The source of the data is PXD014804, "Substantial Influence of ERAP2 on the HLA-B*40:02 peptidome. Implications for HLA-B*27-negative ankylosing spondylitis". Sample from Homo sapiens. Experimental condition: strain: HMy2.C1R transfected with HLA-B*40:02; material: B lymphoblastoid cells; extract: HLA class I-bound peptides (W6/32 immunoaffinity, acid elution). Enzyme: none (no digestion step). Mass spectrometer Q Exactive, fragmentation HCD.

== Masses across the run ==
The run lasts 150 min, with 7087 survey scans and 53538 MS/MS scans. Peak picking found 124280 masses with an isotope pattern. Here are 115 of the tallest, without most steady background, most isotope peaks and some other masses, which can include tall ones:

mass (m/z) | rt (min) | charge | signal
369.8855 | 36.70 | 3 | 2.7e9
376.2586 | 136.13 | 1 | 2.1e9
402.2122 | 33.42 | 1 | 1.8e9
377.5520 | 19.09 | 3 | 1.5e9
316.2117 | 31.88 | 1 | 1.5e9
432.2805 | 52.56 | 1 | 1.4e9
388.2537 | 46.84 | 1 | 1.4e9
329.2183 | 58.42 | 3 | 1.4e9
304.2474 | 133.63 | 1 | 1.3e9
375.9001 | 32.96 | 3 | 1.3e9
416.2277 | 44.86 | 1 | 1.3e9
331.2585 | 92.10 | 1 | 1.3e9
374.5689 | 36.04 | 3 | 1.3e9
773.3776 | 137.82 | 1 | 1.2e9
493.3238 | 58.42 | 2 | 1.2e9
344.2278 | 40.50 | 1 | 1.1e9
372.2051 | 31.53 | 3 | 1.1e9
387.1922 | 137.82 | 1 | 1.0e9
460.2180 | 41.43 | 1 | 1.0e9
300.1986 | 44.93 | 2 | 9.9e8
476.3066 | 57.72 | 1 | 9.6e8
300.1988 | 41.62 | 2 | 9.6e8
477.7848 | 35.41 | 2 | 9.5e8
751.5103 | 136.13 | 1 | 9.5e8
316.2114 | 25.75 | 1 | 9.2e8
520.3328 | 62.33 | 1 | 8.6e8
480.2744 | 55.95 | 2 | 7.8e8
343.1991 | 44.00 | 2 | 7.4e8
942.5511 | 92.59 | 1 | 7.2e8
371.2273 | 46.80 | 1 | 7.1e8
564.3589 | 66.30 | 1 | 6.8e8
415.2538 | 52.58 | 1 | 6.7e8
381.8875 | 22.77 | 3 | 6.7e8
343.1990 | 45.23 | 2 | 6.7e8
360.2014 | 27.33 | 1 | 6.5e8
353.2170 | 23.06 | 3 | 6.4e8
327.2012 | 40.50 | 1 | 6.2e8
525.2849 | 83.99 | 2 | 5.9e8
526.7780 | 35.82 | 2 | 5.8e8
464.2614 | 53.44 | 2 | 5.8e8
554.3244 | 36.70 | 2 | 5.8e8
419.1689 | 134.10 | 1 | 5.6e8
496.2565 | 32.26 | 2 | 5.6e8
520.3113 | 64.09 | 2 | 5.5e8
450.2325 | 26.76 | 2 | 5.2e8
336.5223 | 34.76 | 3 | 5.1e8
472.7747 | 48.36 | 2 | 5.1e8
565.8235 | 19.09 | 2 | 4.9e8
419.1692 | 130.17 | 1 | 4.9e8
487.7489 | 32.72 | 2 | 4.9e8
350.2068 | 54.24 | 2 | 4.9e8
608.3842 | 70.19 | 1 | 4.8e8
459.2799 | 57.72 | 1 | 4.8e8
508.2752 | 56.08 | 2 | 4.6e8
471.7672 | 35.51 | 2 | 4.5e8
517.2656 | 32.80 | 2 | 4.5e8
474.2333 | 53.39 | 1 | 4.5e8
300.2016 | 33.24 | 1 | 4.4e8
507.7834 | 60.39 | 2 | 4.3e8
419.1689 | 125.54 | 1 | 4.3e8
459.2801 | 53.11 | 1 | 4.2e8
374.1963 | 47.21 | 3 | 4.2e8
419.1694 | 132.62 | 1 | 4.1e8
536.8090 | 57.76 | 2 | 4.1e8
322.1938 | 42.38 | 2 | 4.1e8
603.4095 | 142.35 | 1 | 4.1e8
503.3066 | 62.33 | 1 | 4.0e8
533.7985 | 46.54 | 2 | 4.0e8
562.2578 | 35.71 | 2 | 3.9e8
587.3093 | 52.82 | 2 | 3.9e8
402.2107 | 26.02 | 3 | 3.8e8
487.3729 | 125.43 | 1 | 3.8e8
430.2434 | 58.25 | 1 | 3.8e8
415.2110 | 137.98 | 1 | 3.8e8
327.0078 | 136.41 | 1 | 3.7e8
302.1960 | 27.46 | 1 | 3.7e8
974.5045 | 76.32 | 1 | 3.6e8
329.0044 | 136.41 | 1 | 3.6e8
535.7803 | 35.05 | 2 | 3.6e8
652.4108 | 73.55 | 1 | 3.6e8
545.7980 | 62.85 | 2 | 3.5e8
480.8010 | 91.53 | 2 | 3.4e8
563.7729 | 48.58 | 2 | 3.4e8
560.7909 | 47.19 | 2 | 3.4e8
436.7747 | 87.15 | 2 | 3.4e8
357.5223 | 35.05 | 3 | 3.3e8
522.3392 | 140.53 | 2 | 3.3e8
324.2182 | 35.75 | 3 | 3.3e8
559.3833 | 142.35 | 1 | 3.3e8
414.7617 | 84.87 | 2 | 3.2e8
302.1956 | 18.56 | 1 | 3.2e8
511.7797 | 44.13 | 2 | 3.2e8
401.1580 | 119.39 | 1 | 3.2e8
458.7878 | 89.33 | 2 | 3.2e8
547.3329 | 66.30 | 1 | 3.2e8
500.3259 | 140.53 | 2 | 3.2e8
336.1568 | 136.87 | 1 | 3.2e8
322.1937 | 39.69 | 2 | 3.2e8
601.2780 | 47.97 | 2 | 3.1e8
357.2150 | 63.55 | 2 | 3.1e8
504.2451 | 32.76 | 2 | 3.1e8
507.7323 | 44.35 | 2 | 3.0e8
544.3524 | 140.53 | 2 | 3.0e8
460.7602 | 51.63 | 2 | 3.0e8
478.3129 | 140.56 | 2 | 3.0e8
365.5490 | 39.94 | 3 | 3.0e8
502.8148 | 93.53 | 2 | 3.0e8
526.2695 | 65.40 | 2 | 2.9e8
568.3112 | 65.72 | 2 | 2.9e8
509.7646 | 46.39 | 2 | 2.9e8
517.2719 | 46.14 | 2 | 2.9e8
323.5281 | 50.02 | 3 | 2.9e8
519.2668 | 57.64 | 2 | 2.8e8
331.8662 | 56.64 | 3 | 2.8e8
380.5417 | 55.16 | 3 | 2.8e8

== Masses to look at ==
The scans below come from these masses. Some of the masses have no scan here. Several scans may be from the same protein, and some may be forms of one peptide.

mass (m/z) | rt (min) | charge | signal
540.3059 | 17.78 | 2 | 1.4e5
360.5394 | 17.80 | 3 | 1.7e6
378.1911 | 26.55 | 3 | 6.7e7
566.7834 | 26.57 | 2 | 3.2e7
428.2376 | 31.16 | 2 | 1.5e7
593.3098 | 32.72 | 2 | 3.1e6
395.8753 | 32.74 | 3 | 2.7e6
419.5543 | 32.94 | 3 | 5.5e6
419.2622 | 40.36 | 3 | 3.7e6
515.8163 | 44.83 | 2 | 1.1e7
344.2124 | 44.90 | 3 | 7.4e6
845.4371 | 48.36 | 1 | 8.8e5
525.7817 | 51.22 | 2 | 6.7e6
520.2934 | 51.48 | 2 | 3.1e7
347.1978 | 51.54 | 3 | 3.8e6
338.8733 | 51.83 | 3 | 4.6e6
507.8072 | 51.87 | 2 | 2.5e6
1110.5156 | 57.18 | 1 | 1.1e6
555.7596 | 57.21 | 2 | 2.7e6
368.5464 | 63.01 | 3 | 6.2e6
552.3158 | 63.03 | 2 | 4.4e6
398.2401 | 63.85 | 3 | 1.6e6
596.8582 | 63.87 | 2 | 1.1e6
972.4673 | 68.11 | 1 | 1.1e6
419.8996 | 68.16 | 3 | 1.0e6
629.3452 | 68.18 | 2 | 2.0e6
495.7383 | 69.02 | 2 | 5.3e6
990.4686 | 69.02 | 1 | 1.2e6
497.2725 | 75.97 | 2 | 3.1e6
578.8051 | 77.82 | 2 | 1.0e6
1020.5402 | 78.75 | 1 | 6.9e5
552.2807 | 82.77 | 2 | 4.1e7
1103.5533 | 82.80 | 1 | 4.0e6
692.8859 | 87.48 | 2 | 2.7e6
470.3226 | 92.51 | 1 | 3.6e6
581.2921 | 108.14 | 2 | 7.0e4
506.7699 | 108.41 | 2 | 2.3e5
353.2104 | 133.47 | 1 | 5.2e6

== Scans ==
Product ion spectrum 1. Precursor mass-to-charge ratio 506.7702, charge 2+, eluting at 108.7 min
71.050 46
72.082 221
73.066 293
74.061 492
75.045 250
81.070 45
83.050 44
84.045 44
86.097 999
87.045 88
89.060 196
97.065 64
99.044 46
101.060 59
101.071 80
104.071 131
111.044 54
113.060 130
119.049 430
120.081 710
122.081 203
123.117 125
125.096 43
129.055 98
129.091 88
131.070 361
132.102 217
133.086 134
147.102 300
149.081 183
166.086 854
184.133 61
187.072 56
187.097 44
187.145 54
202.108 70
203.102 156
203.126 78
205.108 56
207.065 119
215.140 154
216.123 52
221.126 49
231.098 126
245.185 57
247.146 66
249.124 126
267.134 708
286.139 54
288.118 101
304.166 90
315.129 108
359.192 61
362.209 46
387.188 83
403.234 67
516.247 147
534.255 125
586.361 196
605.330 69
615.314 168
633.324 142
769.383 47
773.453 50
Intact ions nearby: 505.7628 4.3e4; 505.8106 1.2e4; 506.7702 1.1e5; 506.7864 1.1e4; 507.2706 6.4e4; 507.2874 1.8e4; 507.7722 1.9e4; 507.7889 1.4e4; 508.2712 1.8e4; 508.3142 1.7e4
Top candidate: TEGVFVITF, 99%
Protein: DIS3-like exonuclease 1 (DIS3L, Q8TF46)
Identified fragments: 86.10 is immonium L/I | 166.09 is y1 | 120.08 is immonium F | 267.13 is y2 | 74.06 is a1 | 72.08 is immonium V | 615.31 is b6-H2O | 203.10 is a2 | 215.14 is internal IT | 516.25 is b5-H2O | 633.32 is b6 | 249.12 is y2-H2O | 231.10 is b2 | 534.26 is b5 | 288.12 is b3 | 304.17 is internal GVF | 387.19 is b4 | 605.33 is a6 | 403.23 is internal GVFV | 247.15 is internal VF | 359.19 is a4 | 187.07 is internal EG | 286.14 is internal EGV | 187.15 is internal IT-CO | 362.21 is y3-H2O | 84.05 is immonium E-H2O

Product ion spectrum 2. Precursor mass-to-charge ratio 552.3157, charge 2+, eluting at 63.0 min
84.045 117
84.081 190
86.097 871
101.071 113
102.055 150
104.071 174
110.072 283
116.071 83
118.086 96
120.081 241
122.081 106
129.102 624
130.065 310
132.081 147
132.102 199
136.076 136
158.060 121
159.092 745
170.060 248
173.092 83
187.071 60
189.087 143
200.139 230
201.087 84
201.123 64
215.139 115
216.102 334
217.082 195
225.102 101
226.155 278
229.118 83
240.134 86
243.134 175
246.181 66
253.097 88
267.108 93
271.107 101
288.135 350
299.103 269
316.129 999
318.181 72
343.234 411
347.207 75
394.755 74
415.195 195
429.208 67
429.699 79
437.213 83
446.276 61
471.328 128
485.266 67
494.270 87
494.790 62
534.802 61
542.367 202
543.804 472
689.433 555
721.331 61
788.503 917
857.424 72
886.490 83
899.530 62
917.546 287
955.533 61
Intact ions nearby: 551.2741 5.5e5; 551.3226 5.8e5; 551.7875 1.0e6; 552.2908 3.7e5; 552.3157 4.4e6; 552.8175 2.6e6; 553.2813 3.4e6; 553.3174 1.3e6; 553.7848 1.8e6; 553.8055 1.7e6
Top candidate: WEVFAKPKV, 99%
Protein: NADH dehydrogenase [ubiquinone] 1 alpha subcomplex subunit 11 (NDUFA11, Q86Y39)
Identified fragments: 316.13 is b2 | 788.50 is y7 | 159.09 is immonium W | 689.43 is y6 | 543.80 is prec-NH3++ | 343.23 is y3 | 288.14 is a2 | 917.55 is y8 | 226.16 is internal KP | 120.08 is immonium F | 200.14 is internal AK | 542.37 is y5 | 415.20 is b3 | 84.08 is immonium K-NH3 | 102.06 is immonium E | 471.33 is y4 | 84.05 is immonium E-H2O | 118.09 is y1 | 229.12 is internal EV | 347.21 is internal FAK | 394.76 is y7++ | 318.18 is internal VFA | 485.27 is b8-NH3++ | 246.18 is y2 | 201.12 is internal EV-CO | 899.53 is y8-H2O | 446.28 is internal VFAK

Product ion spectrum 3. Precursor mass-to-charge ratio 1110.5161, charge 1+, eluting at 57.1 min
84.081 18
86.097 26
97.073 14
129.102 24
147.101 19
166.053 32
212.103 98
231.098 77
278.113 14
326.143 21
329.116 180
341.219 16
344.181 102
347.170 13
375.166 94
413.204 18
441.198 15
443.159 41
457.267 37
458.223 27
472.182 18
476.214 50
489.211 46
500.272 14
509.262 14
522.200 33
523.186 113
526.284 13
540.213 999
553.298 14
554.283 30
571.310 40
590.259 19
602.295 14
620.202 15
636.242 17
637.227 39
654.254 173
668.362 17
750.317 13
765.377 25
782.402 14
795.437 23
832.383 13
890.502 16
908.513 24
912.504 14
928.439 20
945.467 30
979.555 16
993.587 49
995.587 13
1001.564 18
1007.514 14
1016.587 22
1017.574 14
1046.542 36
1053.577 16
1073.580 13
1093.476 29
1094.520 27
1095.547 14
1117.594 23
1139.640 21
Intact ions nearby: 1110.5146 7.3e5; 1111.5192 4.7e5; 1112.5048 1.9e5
Top candidate: TEIINPNYM[Oxidation], 99%
Protein: Phosphatidylinositol 3,4,5-trisphosphate 5-phosphatase 1 (INPP5D, Q92835)
Identified fragments: 540.21 is y4 | 329.12 is y2 | 654.25 is y5 | 523.19 is y4-NH3 | 344.18 is b3 | 212.10 is internal NP | 375.17 is internal PNY | 231.10 is b2 | 476.21 is y4-CH4SO | 489.21 is internal NPNY | 443.16 is y3 | 571.31 is b5 | 637.23 is y5-NH3 | 457.27 is b4 | 522.20 is y4-H2O | 166.05 is y1 | 554.28 is b5-NH3 | 945.47 is b8 | 86.10 is immonium L/I | 765.38 is b7-NH3 | 326.14 is internal NPN | 928.44 is b8-NH3 | 590.26 is y5-CH4SO | 668.36 is b6 | 341.22 is internal IIN | 553.30 is b5-H2O | 278.11 is internal NY | 782.40 is b7 | 750.32 is y6-NH3

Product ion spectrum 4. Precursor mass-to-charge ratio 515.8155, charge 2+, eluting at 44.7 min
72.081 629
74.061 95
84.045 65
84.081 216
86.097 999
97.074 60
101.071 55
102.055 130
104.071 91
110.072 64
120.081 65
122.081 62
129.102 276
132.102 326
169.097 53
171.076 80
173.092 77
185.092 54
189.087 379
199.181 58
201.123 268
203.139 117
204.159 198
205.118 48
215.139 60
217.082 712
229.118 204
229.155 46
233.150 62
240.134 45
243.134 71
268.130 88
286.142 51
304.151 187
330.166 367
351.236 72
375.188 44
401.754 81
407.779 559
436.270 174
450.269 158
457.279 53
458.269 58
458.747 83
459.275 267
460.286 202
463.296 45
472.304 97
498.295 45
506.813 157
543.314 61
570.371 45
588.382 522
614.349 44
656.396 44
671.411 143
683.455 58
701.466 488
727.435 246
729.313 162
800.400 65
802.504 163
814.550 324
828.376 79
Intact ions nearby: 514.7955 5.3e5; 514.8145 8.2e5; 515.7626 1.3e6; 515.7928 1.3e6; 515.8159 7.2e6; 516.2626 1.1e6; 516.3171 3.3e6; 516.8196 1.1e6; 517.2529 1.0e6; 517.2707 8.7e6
Top candidate: SELLKRTAL, 99%
Protein: Origin recognition complex subunit 4 (ORC4, O43929)
Identified fragments: 86.10 is immonium L/I | 217.08 is b2 | 407.78 is y7++ | 588.38 is y5 | 701.47 is y6 | 189.09 is a2 | 330.17 is b3 | 132.10 is y1 | 814.55 is y7 | 84.08 is immonium K-NH3 | 460.29 is y4 | 450.27 is b8++ | 506.81 is prec-H2O++ | 102.06 is immonium E | 203.14 is y2 | 472.30 is y8++ | 74.06 is immonium T | 173.09 is internal TA | 351.24 is y6++ | 243.13 is internal EL | 84.05 is immonium E-H2O | 215.14 is internal EL-CO | 683.46 is y6-H2O | 463.30 is y8-H2O++ | 570.37 is y5-H2O

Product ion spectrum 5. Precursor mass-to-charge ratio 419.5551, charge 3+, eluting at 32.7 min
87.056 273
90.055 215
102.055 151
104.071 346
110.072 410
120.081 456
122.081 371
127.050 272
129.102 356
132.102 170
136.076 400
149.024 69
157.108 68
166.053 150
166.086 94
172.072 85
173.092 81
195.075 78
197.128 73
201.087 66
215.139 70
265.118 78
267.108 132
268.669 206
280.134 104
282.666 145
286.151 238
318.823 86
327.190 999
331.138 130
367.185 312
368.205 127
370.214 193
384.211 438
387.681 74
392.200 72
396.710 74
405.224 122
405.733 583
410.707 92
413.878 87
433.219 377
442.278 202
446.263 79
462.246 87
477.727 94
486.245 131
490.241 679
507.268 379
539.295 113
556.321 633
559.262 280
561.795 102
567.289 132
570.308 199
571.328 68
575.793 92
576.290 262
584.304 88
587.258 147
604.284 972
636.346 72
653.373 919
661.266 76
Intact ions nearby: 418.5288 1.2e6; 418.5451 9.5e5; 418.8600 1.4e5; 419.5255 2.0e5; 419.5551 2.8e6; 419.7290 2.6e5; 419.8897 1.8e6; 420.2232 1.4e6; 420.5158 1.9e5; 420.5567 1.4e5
Top candidate: REFGNPNRPVA, 99%
Protein: 18S rRNA aminocarboxypropyltransferase (TSR3, Q9UJK0)
Identified fragments: 327.19 is y6++ | 604.28 is b5 | 653.37 is y6 | 490.24 is b4 | 556.32 is y5 | 120.08 is immonium F | 384.21 is y7++ | 433.22 is b3 | 87.06 is immonium N | 576.29 is a5 | 286.15 is b2 | 90.06 is y1 | 442.28 is y4 | 102.06 is immonium E | 587.26 is b5-NH3 | 486.25 is b8++ | 368.21 is internal PNR | 405.22 is a3 | 539.30 is y5-NH3 | 477.73 is b8-NH3++ | 575.79 is b10-NH3++ | 584.30 is b10++ | 413.88 is prec-NH3+++ | 462.25 is a4 | 172.07 is internal GN | 197.13 is internal PV | 636.35 is y6-NH3

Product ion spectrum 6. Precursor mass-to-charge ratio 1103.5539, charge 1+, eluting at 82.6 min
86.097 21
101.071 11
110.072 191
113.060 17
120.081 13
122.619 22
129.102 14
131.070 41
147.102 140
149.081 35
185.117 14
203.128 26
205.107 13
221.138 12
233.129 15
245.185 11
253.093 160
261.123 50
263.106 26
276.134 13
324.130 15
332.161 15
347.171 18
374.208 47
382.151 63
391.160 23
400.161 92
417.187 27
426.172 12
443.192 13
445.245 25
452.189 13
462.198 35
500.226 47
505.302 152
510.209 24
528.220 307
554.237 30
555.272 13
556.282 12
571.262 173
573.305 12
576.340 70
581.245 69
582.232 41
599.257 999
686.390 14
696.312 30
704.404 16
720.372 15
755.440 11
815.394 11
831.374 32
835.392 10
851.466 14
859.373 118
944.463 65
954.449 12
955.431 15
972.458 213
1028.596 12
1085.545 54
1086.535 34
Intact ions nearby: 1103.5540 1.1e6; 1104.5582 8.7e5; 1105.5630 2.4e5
Top candidate: HDFQAPYLL, 99%
Protein: MICOS complex subunit MIC10 (MICOS10, Q5TGZ0)
Identified fragments: 599.26 is b5 | 528.22 is b4 | 972.46 is b8 | 110.07 is immonium H | 571.26 is a5 | 253.09 is b2 | 505.30 is y4 | 859.37 is b7 | 400.16 is b3 | 576.34 is y5 | 581.25 is b5-H2O | 944.46 is a8 | 1085.55 is prec-H2O | 261.12 is internal PY | 500.23 is a4 | 374.21 is internal PYL | 582.23 is b5-NH3 | 462.20 is internal DFQA | 1086.54 is prec-NH3 | 831.37 is a7 | 696.31 is b6 | 445.25 is internal APYL | 510.21 is b4-H2O | 391.16 is internal DFQ | 86.10 is immonium L/I | 347.17 is internal FQA | 704.40 is y6 | 955.43 is b8-NH3 | 332.16 is internal APY | 233.13 is internal PY-CO | 851.47 is y7 | 120.08 is immonium F | 276.13 is internal FQ | 954.45 is b8-H2O | 101.07 is immonium Q | 245.19 is y2

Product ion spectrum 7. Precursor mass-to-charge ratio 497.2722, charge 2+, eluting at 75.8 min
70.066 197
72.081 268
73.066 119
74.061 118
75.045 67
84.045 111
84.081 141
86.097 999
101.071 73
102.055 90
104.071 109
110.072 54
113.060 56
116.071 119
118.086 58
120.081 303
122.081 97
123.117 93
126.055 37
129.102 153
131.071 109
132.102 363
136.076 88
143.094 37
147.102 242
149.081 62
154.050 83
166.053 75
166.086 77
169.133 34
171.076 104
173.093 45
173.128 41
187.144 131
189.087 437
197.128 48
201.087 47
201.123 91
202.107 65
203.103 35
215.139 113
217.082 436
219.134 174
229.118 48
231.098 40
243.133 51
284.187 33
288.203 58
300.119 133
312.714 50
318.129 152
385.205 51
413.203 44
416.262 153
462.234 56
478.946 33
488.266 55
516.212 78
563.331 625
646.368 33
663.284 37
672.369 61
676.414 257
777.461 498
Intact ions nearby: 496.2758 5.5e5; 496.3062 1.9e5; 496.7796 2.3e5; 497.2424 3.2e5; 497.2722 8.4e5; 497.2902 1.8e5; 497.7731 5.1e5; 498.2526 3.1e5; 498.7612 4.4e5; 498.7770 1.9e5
Top candidate: SETLFQRL, 99%
Protein: Phosphatidylinositol 3,4,5-trisphosphate 5-phosphatase 1 (INPP5D, Q92835)
Identified fragments: 86.10 is immonium L/I | 563.33 is y4 | 777.46 is y6 | 189.09 is a2 | 217.08 is b2 | 132.10 is y1 | 120.08 is immonium F | 676.41 is y5 | 416.26 is y3 | 318.13 is b3 | 300.12 is b3-H2O | 187.14 is internal TL-CO | 74.06 is immonium T | 215.14 is internal TL | 84.05 is immonium E-H2O | 102.06 is immonium E | 101.07 is immonium Q | 288.20 is y2 | 488.27 is prec-H2O++ | 197.13 is internal TL-H2O | 413.20 is b4-H2O | 231.10 is internal ET | 203.10 is internal ET-CO

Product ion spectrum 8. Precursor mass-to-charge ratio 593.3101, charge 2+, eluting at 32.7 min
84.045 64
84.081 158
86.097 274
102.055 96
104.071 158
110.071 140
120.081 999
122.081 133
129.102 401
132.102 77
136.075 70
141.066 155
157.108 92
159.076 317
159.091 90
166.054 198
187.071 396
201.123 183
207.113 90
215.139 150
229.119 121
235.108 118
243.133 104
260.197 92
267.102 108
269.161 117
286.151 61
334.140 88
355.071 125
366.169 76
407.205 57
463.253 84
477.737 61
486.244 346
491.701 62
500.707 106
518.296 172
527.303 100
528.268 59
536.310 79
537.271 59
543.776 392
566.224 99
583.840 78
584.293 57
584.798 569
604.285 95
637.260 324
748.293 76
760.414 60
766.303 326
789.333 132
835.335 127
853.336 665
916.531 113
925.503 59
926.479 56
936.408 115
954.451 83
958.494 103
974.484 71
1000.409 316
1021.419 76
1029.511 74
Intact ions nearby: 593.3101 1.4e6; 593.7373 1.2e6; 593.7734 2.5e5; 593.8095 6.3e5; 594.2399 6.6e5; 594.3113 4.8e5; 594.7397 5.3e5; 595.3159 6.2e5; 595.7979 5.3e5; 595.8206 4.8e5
Against scan 5, the neutral mass is about 71.04 Da lighter. Shared peaks include scan 5's b2, b5 and b8++.
Top candidate: REFGNPNRPV, 90%
Protein: 18S rRNA aminocarboxypropyltransferase (TSR3, Q9UJK0)
Identified fragments: 120.08 is immonium F | 584.80 is prec-NH3++ | 486.24 is b8++ | 215.14 is y2 | 102.06 is immonium E | 604.29 is b5 | 954.45 is b8-NH3 | 1029.51 is y9 | 84.05 is immonium E-H2O | 286.15 is b2
Probably co-isolated: GEFSEAREDM[Oxidation] [z=2] - 166.05 is y1 | 187.07 is b2 | 334.14 is b3 | 566.22 is y4 | 637.26 is y5 | 766.30 is y6 | 853.34 is y7 | 1000.41 is y8 | 1021.42 is b9

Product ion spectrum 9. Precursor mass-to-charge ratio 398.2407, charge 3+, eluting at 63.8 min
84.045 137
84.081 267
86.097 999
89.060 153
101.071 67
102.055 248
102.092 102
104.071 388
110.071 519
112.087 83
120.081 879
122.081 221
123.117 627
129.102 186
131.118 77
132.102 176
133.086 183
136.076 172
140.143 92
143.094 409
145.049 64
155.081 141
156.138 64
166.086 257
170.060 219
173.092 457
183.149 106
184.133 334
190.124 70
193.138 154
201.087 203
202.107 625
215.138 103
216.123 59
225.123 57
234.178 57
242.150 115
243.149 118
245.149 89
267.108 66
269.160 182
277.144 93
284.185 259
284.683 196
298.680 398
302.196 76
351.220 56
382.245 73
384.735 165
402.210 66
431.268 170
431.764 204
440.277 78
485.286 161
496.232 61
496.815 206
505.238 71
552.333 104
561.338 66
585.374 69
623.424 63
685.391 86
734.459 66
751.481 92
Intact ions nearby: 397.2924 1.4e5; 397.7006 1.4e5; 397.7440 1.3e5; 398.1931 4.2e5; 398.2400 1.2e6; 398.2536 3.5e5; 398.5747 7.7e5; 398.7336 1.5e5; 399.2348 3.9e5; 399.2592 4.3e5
Top candidate: AEIQQKILHL, 99%
Protein: Dipeptidyl peptidase 1 (CTSC, P53634)
Identified fragments: 86.10 is immonium L/I | 110.07 is immonium H | 173.09 is a2 | 84.08 is immonium K-NH3 | 102.06 is immonium E | 496.82 is y8++ | 431.76 is y7-NH3++ | 201.09 is b2 | 269.16 is y2 | 132.10 is y1 | 84.05 is immonium E-H2O | 552.33 is y9-H2O++ | 751.48 is y6 | 440.28 is y7++ | 382.25 is y3 | 101.07 is immonium Q | 561.34 is y9++ | 734.46 is y6-NH3 | 623.42 is y5

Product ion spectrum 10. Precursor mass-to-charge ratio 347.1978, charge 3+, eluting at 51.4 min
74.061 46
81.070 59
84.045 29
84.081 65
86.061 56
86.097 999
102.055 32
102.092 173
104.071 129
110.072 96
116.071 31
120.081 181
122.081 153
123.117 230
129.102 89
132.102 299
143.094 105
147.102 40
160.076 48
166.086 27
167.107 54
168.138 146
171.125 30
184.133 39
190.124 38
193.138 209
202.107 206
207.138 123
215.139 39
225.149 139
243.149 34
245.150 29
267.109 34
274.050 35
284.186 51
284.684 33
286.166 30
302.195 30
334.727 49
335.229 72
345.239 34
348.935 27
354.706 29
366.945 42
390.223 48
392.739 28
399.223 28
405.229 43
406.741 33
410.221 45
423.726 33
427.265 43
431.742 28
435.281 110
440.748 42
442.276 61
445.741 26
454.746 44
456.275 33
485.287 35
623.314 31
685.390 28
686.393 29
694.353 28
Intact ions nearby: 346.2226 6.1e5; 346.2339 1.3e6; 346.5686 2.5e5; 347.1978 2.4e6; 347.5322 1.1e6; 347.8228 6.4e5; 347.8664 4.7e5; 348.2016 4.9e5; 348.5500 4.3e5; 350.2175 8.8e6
Top candidate: HEKVELTAL, 90%
Protein: Major facilitator superfamily domain-containing protein 12 (MFSD12, Q6NUT3)
Identified fragments: 86.10 is immonium L/I | 132.10 is y1 | 110.07 is immonium H | 84.08 is immonium K-NH3 | 74.06 is immonium T | 410.22 is b7-H2O++ | 454.75 is b8++ | 267.11 is b2 | 102.06 is immonium E | 623.31 is b5 | 84.05 is immonium E-H2O | 445.74 is b8-H2O++

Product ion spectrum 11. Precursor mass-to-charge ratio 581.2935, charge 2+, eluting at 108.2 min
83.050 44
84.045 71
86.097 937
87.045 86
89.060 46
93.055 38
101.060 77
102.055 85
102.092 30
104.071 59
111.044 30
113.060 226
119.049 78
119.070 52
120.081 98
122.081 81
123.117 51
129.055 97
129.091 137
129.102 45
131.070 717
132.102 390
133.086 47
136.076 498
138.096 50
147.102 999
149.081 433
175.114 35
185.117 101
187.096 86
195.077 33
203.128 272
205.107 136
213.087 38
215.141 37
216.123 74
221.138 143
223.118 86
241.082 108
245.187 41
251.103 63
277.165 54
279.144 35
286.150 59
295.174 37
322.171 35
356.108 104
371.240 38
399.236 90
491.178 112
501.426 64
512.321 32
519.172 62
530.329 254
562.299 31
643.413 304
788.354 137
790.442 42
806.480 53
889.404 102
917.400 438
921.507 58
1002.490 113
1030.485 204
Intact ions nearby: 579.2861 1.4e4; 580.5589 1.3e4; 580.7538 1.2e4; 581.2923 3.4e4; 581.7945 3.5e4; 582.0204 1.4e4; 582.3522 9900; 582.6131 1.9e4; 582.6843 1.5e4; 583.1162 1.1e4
Top candidate: [Gln->pyro-Glu]-QEDYLRELL, 99%
Protein: Myosin regulatory light chain 12A (MYL12A, P19105) (or a close relative)
Identified fragments: 86.10 is immonium L/I | 136.08 is immonium Y | 917.40 is b7 | 132.10 is y1 | 643.41 is y5 | 530.33 is y4 | 1030.49 is b8 | 788.35 is b6 | 1002.49 is a8 | 491.18 is a4 | 241.08 is b2 | 356.11 is b3 | 889.40 is a7 | 399.24 is internal LRE | 102.06 is immonium E | 84.05 is a1 | 519.17 is b4 | 286.15 is internal RE | 921.51 is y7 | 806.48 is y6 | 245.19 is y2 | 213.09 is a2 | 512.32 is y4-H2O | 562.30 is internal YLRE

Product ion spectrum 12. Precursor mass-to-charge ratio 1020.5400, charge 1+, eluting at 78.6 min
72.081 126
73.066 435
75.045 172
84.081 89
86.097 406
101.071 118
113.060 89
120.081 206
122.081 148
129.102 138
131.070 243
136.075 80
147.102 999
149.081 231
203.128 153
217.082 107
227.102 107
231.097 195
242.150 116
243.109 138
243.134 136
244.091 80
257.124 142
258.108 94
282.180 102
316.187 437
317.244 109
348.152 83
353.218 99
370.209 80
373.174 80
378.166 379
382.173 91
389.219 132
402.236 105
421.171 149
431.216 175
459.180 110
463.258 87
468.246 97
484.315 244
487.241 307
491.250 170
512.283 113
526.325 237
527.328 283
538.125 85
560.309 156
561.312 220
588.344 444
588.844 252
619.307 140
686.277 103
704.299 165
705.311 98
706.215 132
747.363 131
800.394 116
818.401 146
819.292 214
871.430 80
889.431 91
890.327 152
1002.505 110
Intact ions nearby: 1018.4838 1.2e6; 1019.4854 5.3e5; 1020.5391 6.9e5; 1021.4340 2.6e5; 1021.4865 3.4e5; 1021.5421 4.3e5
Top candidate: TEFLQQAAL, 99%
Protein: Sorting nexin-14 (SNX14, Q9Y5W7)
Identified fragments: 86.10 is immonium L/I | 378.17 is b3 | 120.08 is immonium F | 231.10 is b2 | 491.25 is b4 | 818.40 is b7 | 619.31 is b5 | 747.36 is b6 | 101.07 is immonium Q | 800.39 is b7-H2O | 402.24 is y4 | 889.43 is b8 | 871.43 is b8-H2O

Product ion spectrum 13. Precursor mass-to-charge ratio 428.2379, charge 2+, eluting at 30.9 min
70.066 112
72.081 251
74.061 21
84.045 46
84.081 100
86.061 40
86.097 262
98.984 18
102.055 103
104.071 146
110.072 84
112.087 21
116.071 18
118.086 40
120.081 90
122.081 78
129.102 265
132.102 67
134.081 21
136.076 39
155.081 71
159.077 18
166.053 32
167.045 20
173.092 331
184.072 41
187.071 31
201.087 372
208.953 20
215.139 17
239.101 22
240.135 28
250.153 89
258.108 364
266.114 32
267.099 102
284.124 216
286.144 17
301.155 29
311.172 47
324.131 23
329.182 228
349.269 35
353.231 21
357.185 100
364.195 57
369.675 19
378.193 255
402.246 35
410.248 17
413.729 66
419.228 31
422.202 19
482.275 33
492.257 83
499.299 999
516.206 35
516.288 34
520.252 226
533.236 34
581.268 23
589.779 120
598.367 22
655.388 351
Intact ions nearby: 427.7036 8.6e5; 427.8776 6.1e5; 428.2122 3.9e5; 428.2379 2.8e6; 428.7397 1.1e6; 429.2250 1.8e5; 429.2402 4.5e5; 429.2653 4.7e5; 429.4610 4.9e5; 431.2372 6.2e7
Top candidate: AEGVPVRGA, 99%
Protein: Protein YIF1B (YIF1B, Q5BJH7)
Identified fragments: 499.30 is y5 | 201.09 is b2 | 258.11 is b3 | 655.39 is y7 | 173.09 is a2 | 72.08 is immonium V | 70.07 is immonium P | 102.06 is immonium E | 250.15 is y5++ | 84.05 is immonium E-H2O | 402.25 is y4 | 482.28 is y5-NH3 | 419.23 is prec-H2O++ | 187.07 is internal EG | 598.37 is y6 | 112.09 is immonium R-NH3 | 353.23 is internal PVR | 159.08 is internal EG-CO | 410.25 is internal PVRG

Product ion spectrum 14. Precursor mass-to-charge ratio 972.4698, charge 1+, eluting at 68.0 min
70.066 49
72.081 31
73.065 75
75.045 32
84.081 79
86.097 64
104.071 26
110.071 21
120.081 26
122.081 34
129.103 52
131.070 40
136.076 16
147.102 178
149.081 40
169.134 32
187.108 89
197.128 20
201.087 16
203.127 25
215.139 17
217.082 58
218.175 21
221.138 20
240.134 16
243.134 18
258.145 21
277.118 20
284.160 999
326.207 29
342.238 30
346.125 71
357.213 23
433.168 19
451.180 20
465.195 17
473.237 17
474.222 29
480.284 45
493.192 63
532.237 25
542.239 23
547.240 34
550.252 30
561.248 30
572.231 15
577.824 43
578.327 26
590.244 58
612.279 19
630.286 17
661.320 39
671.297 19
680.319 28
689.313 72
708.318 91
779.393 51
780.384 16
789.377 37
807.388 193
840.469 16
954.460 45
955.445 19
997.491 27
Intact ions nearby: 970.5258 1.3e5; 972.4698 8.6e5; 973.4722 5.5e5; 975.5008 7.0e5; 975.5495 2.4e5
Top candidate: SEEFPVPPA, 99%
Protein: Large ribosomal subunit protein mL44 (MRPL44, Q9H9J2)
Identified fragments: 284.16 is y3 | 187.11 is y2 | 689.31 is b6 | 346.13 is b3 | 493.19 is b4 | 217.08 is b2 | 590.24 is b5 | 70.07 is immonium P | 480.28 is y5 | 954.46 is prec-H2O | 661.32 is a6 | 169.13 is internal PV-CO | 72.08 is immonium V | 120.08 is immonium F | 197.13 is internal PV | 277.12 is internal EF | 671.30 is b6-H2O | 955.45 is prec-NH3 | 465.20 is a4 | 473.24 is internal EFPV | 572.23 is b5-H2O

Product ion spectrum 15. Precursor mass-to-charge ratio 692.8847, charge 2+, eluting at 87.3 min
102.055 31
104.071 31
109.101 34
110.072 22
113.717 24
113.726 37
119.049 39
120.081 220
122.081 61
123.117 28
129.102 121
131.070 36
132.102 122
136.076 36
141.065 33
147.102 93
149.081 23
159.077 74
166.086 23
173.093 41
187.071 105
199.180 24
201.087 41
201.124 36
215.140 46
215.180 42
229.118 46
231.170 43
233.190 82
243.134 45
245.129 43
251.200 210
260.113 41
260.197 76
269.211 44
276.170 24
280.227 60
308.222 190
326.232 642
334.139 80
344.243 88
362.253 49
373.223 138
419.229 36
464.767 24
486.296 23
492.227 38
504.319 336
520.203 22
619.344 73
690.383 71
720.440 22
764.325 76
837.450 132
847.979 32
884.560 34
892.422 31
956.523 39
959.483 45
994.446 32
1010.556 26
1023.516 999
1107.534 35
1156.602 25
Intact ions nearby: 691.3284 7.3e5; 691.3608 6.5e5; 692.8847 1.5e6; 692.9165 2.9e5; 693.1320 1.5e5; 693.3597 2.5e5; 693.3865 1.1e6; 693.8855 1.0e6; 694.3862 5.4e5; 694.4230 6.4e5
Top candidate: no peptide assigned

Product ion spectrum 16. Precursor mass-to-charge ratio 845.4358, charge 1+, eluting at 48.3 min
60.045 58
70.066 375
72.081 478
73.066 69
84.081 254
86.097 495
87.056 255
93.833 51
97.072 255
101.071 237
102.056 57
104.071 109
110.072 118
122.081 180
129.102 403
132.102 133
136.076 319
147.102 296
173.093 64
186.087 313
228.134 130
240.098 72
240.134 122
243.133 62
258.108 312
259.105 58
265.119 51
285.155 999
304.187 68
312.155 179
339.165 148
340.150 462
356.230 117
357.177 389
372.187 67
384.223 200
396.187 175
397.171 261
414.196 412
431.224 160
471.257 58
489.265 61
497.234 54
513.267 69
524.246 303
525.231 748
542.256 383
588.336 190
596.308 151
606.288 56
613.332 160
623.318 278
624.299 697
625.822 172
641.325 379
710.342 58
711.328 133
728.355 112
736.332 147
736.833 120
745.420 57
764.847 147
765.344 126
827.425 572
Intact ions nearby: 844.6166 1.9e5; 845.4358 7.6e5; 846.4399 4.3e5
Top candidate: QEVGQVSV, 99%
Protein: Integrin alpha-V (ITGAV, P06756)
Identified fragments: 285.16 is internal VGQ | 525.23 is b5-NH3 | 624.30 is b6-NH3 | 827.43 is prec-H2O | 72.08 is immonium V | 414.20 is b4 | 357.18 is b3 | 542.26 is b5 | 641.33 is b6 | 186.09 is internal GQ | 258.11 is b2 | 524.25 is b5-H2O | 623.32 is b6-H2O | 397.17 is b4-NH3 | 101.07 is a1 | 384.22 is internal VGQV | 588.34 is y6 | 396.19 is b4-H2O | 613.33 is a6 | 711.33 is b7-NH3 | 228.13 is internal QV | 728.36 is b7 | 304.19 is y3 | 372.19 is internal GQVS | 489.27 is y5 | 60.05 is immonium S | 710.34 is b7-H2O | 471.26 is y5-H2O | 102.06 is immonium E

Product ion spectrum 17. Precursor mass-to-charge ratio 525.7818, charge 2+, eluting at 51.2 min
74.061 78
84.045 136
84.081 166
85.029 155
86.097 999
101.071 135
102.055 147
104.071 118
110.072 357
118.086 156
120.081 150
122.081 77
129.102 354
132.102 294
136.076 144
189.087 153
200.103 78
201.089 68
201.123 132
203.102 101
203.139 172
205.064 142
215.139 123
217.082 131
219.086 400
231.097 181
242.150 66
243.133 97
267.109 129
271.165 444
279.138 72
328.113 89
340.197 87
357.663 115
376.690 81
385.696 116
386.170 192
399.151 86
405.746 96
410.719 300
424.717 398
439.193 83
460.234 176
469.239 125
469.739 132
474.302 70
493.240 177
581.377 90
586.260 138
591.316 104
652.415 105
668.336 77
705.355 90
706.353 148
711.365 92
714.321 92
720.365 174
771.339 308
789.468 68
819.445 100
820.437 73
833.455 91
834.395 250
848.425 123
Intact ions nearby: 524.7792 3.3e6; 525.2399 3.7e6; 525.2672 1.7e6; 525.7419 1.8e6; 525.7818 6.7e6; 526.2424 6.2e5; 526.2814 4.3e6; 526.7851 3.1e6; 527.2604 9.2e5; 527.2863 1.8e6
Top candidate: [Gln->pyro-Glu]-QESAAKLHAL, 99%
Protein: HAUS augmin-like complex subunit 7 (HAUS7, Q99871)
Identified fragments: 86.10 is immonium L/I | 424.72 is b8++ | 110.07 is immonium H | 132.10 is y1 | 460.23 is b9++ | 203.14 is y2 | 84.08 is immonium K-NH3 | 102.06 is immonium E | 84.05 is a1 | 101.07 is immonium Q | 848.43 is b8 | 652.42 is y6 | 405.75 is y8++ | 711.37 is b7 | 581.38 is y5 | 328.11 is b3 | 340.20 is y3 | 399.15 is b4
Probably co-isolated: HETAFQGM[Oxidation]L [z=2] - 267.11 is b2 | 279.14 is y2 | 439.19 is b4 | 586.26 is b5 | 714.32 is b6 | 771.34 is b7

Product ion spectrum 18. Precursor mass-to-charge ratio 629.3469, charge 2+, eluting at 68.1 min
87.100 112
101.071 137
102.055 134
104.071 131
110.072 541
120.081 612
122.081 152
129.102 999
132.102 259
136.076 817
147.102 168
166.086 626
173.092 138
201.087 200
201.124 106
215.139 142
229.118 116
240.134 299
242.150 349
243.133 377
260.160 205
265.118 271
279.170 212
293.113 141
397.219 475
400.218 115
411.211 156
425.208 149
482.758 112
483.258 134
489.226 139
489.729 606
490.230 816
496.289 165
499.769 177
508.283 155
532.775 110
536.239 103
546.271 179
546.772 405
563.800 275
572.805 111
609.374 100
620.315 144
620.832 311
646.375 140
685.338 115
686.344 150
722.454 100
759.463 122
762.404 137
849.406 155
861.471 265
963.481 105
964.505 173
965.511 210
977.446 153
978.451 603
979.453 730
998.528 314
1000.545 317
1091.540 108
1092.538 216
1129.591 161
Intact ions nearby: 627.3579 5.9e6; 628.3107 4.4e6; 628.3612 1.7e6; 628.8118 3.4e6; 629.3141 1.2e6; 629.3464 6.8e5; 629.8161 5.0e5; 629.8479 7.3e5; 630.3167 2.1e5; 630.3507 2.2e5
Top candidate: KEYDLIVHQL, 99%
Protein: Vacuolar protein sorting-associated protein 26A (VPS26A, O75436)
Identified fragments: 136.08 is immonium Y | 110.07 is immonium H | 397.22 is y3 | 243.13 is y2-NH3 | 242.15 is y2-H2O | 1000.55 is y8 | 998.53 is b8 | 620.83 is prec-NH3++ | 240.13 is b2-H2O | 563.80 is b9++ | 861.47 is b7 | 132.10 is y1 | 260.16 is y2 | 499.77 is b8++ | 496.29 is y4 | 1129.59 is y9 | 101.07 is immonium Q | 762.40 is b6 | 102.06 is immonium E | 536.24 is b4 | 609.37 is y5 | 722.45 is y6

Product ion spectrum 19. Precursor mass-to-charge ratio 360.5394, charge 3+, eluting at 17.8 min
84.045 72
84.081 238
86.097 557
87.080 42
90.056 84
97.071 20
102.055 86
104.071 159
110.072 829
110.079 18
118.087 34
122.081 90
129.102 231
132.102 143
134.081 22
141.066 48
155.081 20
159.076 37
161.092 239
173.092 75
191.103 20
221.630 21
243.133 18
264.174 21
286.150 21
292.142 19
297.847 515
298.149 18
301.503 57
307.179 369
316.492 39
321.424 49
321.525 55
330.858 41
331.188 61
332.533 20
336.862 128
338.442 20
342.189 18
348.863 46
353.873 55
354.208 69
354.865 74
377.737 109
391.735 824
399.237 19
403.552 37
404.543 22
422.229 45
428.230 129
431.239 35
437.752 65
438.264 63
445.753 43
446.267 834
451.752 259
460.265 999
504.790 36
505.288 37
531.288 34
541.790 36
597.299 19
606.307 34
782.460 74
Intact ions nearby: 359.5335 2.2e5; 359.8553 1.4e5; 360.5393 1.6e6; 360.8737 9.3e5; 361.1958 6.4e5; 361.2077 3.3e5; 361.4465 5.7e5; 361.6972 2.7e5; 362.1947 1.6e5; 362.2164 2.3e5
Top candidate: RERIINHAA, 95%
Protein: Endoplasmic reticulum-Golgi intermediate compartment protein 2 (ERGIC2, Q96RQ1)
Identified fragments: 460.27 is b7++ | 110.07 is immonium H | 391.74 is b6++ | 86.10 is immonium L/I | 451.75 is b7-NH3++ | 161.09 is y2 | 102.06 is immonium E | 90.06 is y1 | 354.87 is prec-NH3+++ | 782.46 is b6 | 84.05 is immonium E-H2O | 286.15 is b2 | 221.63 is b3++ | 399.24 is internal ERI | 298.15 is y3

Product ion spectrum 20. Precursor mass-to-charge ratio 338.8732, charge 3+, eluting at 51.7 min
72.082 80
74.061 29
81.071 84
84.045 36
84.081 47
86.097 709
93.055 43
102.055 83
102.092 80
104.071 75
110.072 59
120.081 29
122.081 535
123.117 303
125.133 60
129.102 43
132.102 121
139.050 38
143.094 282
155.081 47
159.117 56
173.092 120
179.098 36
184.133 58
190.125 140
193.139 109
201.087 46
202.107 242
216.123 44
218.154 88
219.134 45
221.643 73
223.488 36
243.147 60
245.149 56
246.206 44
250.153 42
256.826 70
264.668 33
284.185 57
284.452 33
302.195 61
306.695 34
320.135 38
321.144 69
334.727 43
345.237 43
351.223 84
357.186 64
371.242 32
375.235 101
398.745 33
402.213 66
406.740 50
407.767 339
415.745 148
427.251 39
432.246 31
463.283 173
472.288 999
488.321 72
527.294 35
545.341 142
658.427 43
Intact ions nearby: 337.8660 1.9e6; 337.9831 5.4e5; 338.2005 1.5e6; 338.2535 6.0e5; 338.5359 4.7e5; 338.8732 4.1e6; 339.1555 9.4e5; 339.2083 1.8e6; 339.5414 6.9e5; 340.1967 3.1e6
Top candidate: AERLGLRSL, 99%
Protein: Nuclear factor NF-kappa-B p100 subunit (NFKB2, Q00653)
Identified fragments: 472.29 is y8++ | 86.10 is immonium L/I | 407.77 is y7++ | 463.28 is y8-H2O++ | 545.34 is y5 | 132.10 is y1 | 173.09 is a2 | 375.24 is y3 | 102.06 is immonium E | 488.32 is y4 | 357.19 is b3 | 201.09 is b2 | 219.13 is y2 | 658.43 is y6 | 84.05 is immonium E-H2O | 179.10 is b3++ | 527.29 is b5 | 398.75 is b7++

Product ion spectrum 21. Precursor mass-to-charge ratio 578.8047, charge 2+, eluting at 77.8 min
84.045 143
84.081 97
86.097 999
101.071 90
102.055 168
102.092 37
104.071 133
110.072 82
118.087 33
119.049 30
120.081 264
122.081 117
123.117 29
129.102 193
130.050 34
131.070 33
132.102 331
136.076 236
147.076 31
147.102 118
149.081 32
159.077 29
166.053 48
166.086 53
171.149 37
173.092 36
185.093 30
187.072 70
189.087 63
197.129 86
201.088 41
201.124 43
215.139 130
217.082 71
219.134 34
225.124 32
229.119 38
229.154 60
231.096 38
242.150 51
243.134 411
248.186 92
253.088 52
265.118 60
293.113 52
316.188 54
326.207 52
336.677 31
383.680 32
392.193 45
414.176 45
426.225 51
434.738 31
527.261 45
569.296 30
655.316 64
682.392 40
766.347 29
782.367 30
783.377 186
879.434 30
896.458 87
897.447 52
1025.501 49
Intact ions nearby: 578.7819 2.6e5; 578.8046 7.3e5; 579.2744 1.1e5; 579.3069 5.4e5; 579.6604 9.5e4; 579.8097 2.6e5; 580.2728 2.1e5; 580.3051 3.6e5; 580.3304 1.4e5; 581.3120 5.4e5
Top candidate: FEHLQQLEL, 95%
Protein: Origin recognition complex subunit 4 (ORC4, O43929)
Identified fragments: 86.10 is immonium L/I | 243.13 is y2-H2O | 132.10 is y1 | 120.08 is immonium F | 783.38 is b6 | 102.06 is immonium E | 84.05 is immonium E-H2O | 101.07 is immonium Q | 896.46 is b7 | 110.07 is immonium H | 655.32 is b5 | 242.15 is internal LQ | 1025.50 is b8 | 527.26 is b4 | 392.19 is b6++ | 414.18 is b3 | 383.68 is b6-NH3++ | 879.43 is b7-NH3 | 766.35 is b6-NH3

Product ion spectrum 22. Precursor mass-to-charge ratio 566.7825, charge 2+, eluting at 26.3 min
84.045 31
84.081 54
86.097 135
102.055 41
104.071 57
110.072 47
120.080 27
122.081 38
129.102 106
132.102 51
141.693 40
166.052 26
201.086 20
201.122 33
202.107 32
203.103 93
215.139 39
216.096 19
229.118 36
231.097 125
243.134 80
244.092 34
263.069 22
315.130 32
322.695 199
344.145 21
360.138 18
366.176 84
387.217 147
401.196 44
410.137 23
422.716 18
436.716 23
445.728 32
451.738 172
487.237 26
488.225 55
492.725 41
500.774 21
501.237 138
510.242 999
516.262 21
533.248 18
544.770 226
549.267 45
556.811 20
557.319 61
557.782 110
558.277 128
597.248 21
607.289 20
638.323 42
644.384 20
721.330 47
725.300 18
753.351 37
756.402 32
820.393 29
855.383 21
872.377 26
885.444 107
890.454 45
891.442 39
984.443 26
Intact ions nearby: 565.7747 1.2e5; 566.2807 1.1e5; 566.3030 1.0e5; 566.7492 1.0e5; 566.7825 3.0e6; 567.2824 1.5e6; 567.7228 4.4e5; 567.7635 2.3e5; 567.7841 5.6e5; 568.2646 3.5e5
Top candidate: TEEERRAEL, 99%
Protein: Microfibrillar-associated protein 1 (MFAP1, P55081)
Identified fragments: 322.70 is y5++ | 451.74 is y7++ | 387.22 is y6++ | 501.24 is b8++ | 86.10 is immonium L/I | 231.10 is b2 | 557.78 is prec-H2O++ | 885.44 is y7-NH3 | 203.10 is a2 | 243.13 is y2-H2O | 132.10 is y1 | 401.20 is b6++ | 492.73 is b8-NH3++ | 102.06 is immonium E | 756.40 is y6-NH3 | 84.05 is immonium E-H2O | 984.44 is b8-NH3 | 436.72 is b7++ | 516.26 is y8++ | 644.38 is y5 | 360.14 is b3

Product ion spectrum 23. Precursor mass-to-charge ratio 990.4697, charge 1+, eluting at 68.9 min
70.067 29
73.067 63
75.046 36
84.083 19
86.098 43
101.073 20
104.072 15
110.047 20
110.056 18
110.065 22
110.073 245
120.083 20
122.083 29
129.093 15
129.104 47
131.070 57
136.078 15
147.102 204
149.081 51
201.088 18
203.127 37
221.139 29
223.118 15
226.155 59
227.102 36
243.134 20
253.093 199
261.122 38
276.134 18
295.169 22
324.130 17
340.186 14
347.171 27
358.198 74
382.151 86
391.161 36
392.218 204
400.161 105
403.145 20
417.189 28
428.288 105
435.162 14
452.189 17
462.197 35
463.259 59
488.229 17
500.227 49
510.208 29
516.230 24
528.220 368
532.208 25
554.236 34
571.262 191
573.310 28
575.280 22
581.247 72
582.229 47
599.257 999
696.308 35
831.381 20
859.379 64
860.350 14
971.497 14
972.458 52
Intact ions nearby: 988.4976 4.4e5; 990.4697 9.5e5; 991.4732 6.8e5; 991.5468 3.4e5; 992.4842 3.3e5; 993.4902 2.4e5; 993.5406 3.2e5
Against scan 6, this peptide measures about 113.08 Da lighter. The peaks in common include scan 6's b2, b3, b4, b5, b6 and b7. Moved by the same mass: that scan's y4 to 392.22 (y3 here), y5 to 463.26 (y4 here).
Top candidate: HDFQAPYL, 99%
Protein: MICOS complex subunit MIC10 (MICOS10, Q5TGZ0)
Identified fragments: 599.26 is b5 | 528.22 is b4 | 110.07 is immonium H | 392.22 is y3 | 253.09 is b2 | 571.26 is a5 | 400.16 is b3 | 581.25 is b5-H2O | 859.38 is b7 | 463.26 is y4 | 972.46 is prec-H2O | 500.23 is a4 | 582.23 is b5-NH3 | 86.10 is immonium L/I | 261.12 is internal PY | 391.16 is internal DFQ | 462.20 is internal DFQA | 696.31 is b6 | 70.07 is immonium P | 510.21 is b4-H2O | 347.17 is internal FQA | 295.17 is y2 | 831.38 is a7 | 120.08 is immonium F | 276.13 is internal FQ | 136.08 is immonium Y

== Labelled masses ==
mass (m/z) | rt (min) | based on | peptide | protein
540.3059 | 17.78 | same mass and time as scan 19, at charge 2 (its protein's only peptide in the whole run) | RERIINHAA | ERGIC2 (rests on one peptide)
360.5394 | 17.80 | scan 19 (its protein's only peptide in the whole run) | RERIINHAA | ERGIC2 (rests on one peptide)
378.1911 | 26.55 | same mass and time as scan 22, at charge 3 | TEEERRAEL | MFAP1
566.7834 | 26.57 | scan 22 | TEEERRAEL | MFAP1
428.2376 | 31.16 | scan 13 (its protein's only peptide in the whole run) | AEGVPVRGA | YIF1B (rests on one peptide)
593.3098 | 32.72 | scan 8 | REFGNPNRPV | TSR3
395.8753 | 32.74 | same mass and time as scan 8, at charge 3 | REFGNPNRPV | TSR3
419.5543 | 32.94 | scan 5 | REFGNPNRPVA | TSR3
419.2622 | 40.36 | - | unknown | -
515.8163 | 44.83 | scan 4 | SELLKRTAL | ORC4
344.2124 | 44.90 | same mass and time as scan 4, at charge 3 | SELLKRTAL | ORC4
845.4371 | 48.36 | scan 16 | QEVGQVSV | ITGAV
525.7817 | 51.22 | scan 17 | [Gln->pyro-Glu]-QESAAKLHAL | HAUS7
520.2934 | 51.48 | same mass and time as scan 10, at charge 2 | HEKVELTAL | MFSD12
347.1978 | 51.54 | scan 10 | HEKVELTAL | MFSD12
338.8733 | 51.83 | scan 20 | AERLGLRSL | NFKB2
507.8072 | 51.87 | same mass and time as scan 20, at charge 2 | AERLGLRSL | NFKB2
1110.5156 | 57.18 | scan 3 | TEIINPNYM[Oxidation] | INPP5D
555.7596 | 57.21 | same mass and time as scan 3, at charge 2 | TEIINPNYM[Oxidation] | INPP5D
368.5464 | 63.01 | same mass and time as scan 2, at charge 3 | WEVFAKPKV | NDUFA11
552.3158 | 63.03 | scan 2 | WEVFAKPKV | NDUFA11
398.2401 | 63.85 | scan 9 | AEIQQKILHL | CTSC
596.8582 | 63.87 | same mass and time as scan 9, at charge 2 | AEIQQKILHL | CTSC
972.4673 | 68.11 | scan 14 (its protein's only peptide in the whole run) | SEEFPVPPA | MRPL44 (rests on one peptide)
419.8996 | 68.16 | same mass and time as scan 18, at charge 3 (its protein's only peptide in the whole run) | KEYDLIVHQL | VPS26A (rests on one peptide)
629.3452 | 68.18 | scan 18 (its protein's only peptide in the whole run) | KEYDLIVHQL | VPS26A (rests on one peptide)
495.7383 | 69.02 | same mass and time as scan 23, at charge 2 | HDFQAPYL | MICOS10
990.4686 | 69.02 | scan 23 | HDFQAPYL | MICOS10
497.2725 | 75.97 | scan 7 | SETLFQRL | INPP5D
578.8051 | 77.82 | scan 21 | FEHLQQLEL | ORC4
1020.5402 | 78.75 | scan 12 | TEFLQQAAL | SNX14
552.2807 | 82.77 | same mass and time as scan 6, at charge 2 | HDFQAPYLL | MICOS10
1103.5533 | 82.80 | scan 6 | HDFQAPYLL | MICOS10
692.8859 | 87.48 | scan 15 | unknown | -
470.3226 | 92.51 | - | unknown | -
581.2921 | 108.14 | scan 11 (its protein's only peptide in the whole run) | [Gln->pyro-Glu]-QEDYLRELL | MYL12A (or a close relative) (rests on one peptide)
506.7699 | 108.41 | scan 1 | TEGVFVITF | DIS3L
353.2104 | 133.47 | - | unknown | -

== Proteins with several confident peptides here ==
- Scans 3 and 7: 2 peptides of Phosphatidylinositol 3,4,5-trisphosphate 5-phosphatase 1 (INPP5D, Q92835). These scans cover residues 161-168 and 908-916 of its 1189 residues.
- Scans 4 and 21: 2 peptides of Origin recognition complex subunit 4 (ORC4, O43929). These scans cover residues 48-56 and 376-384 of its 436 residues.
- Scans 5 and 8: 2 peptides of 18S rRNA aminocarboxypropyltransferase (TSR3, Q9UJK0). These scans cover residues 243-253 of its 312 residues.
- Scans 6 and 23: 2 peptides of MICOS complex subunit MIC10 (MICOS10, Q5TGZ0). These scans cover residues 60-68 of its 78 residues.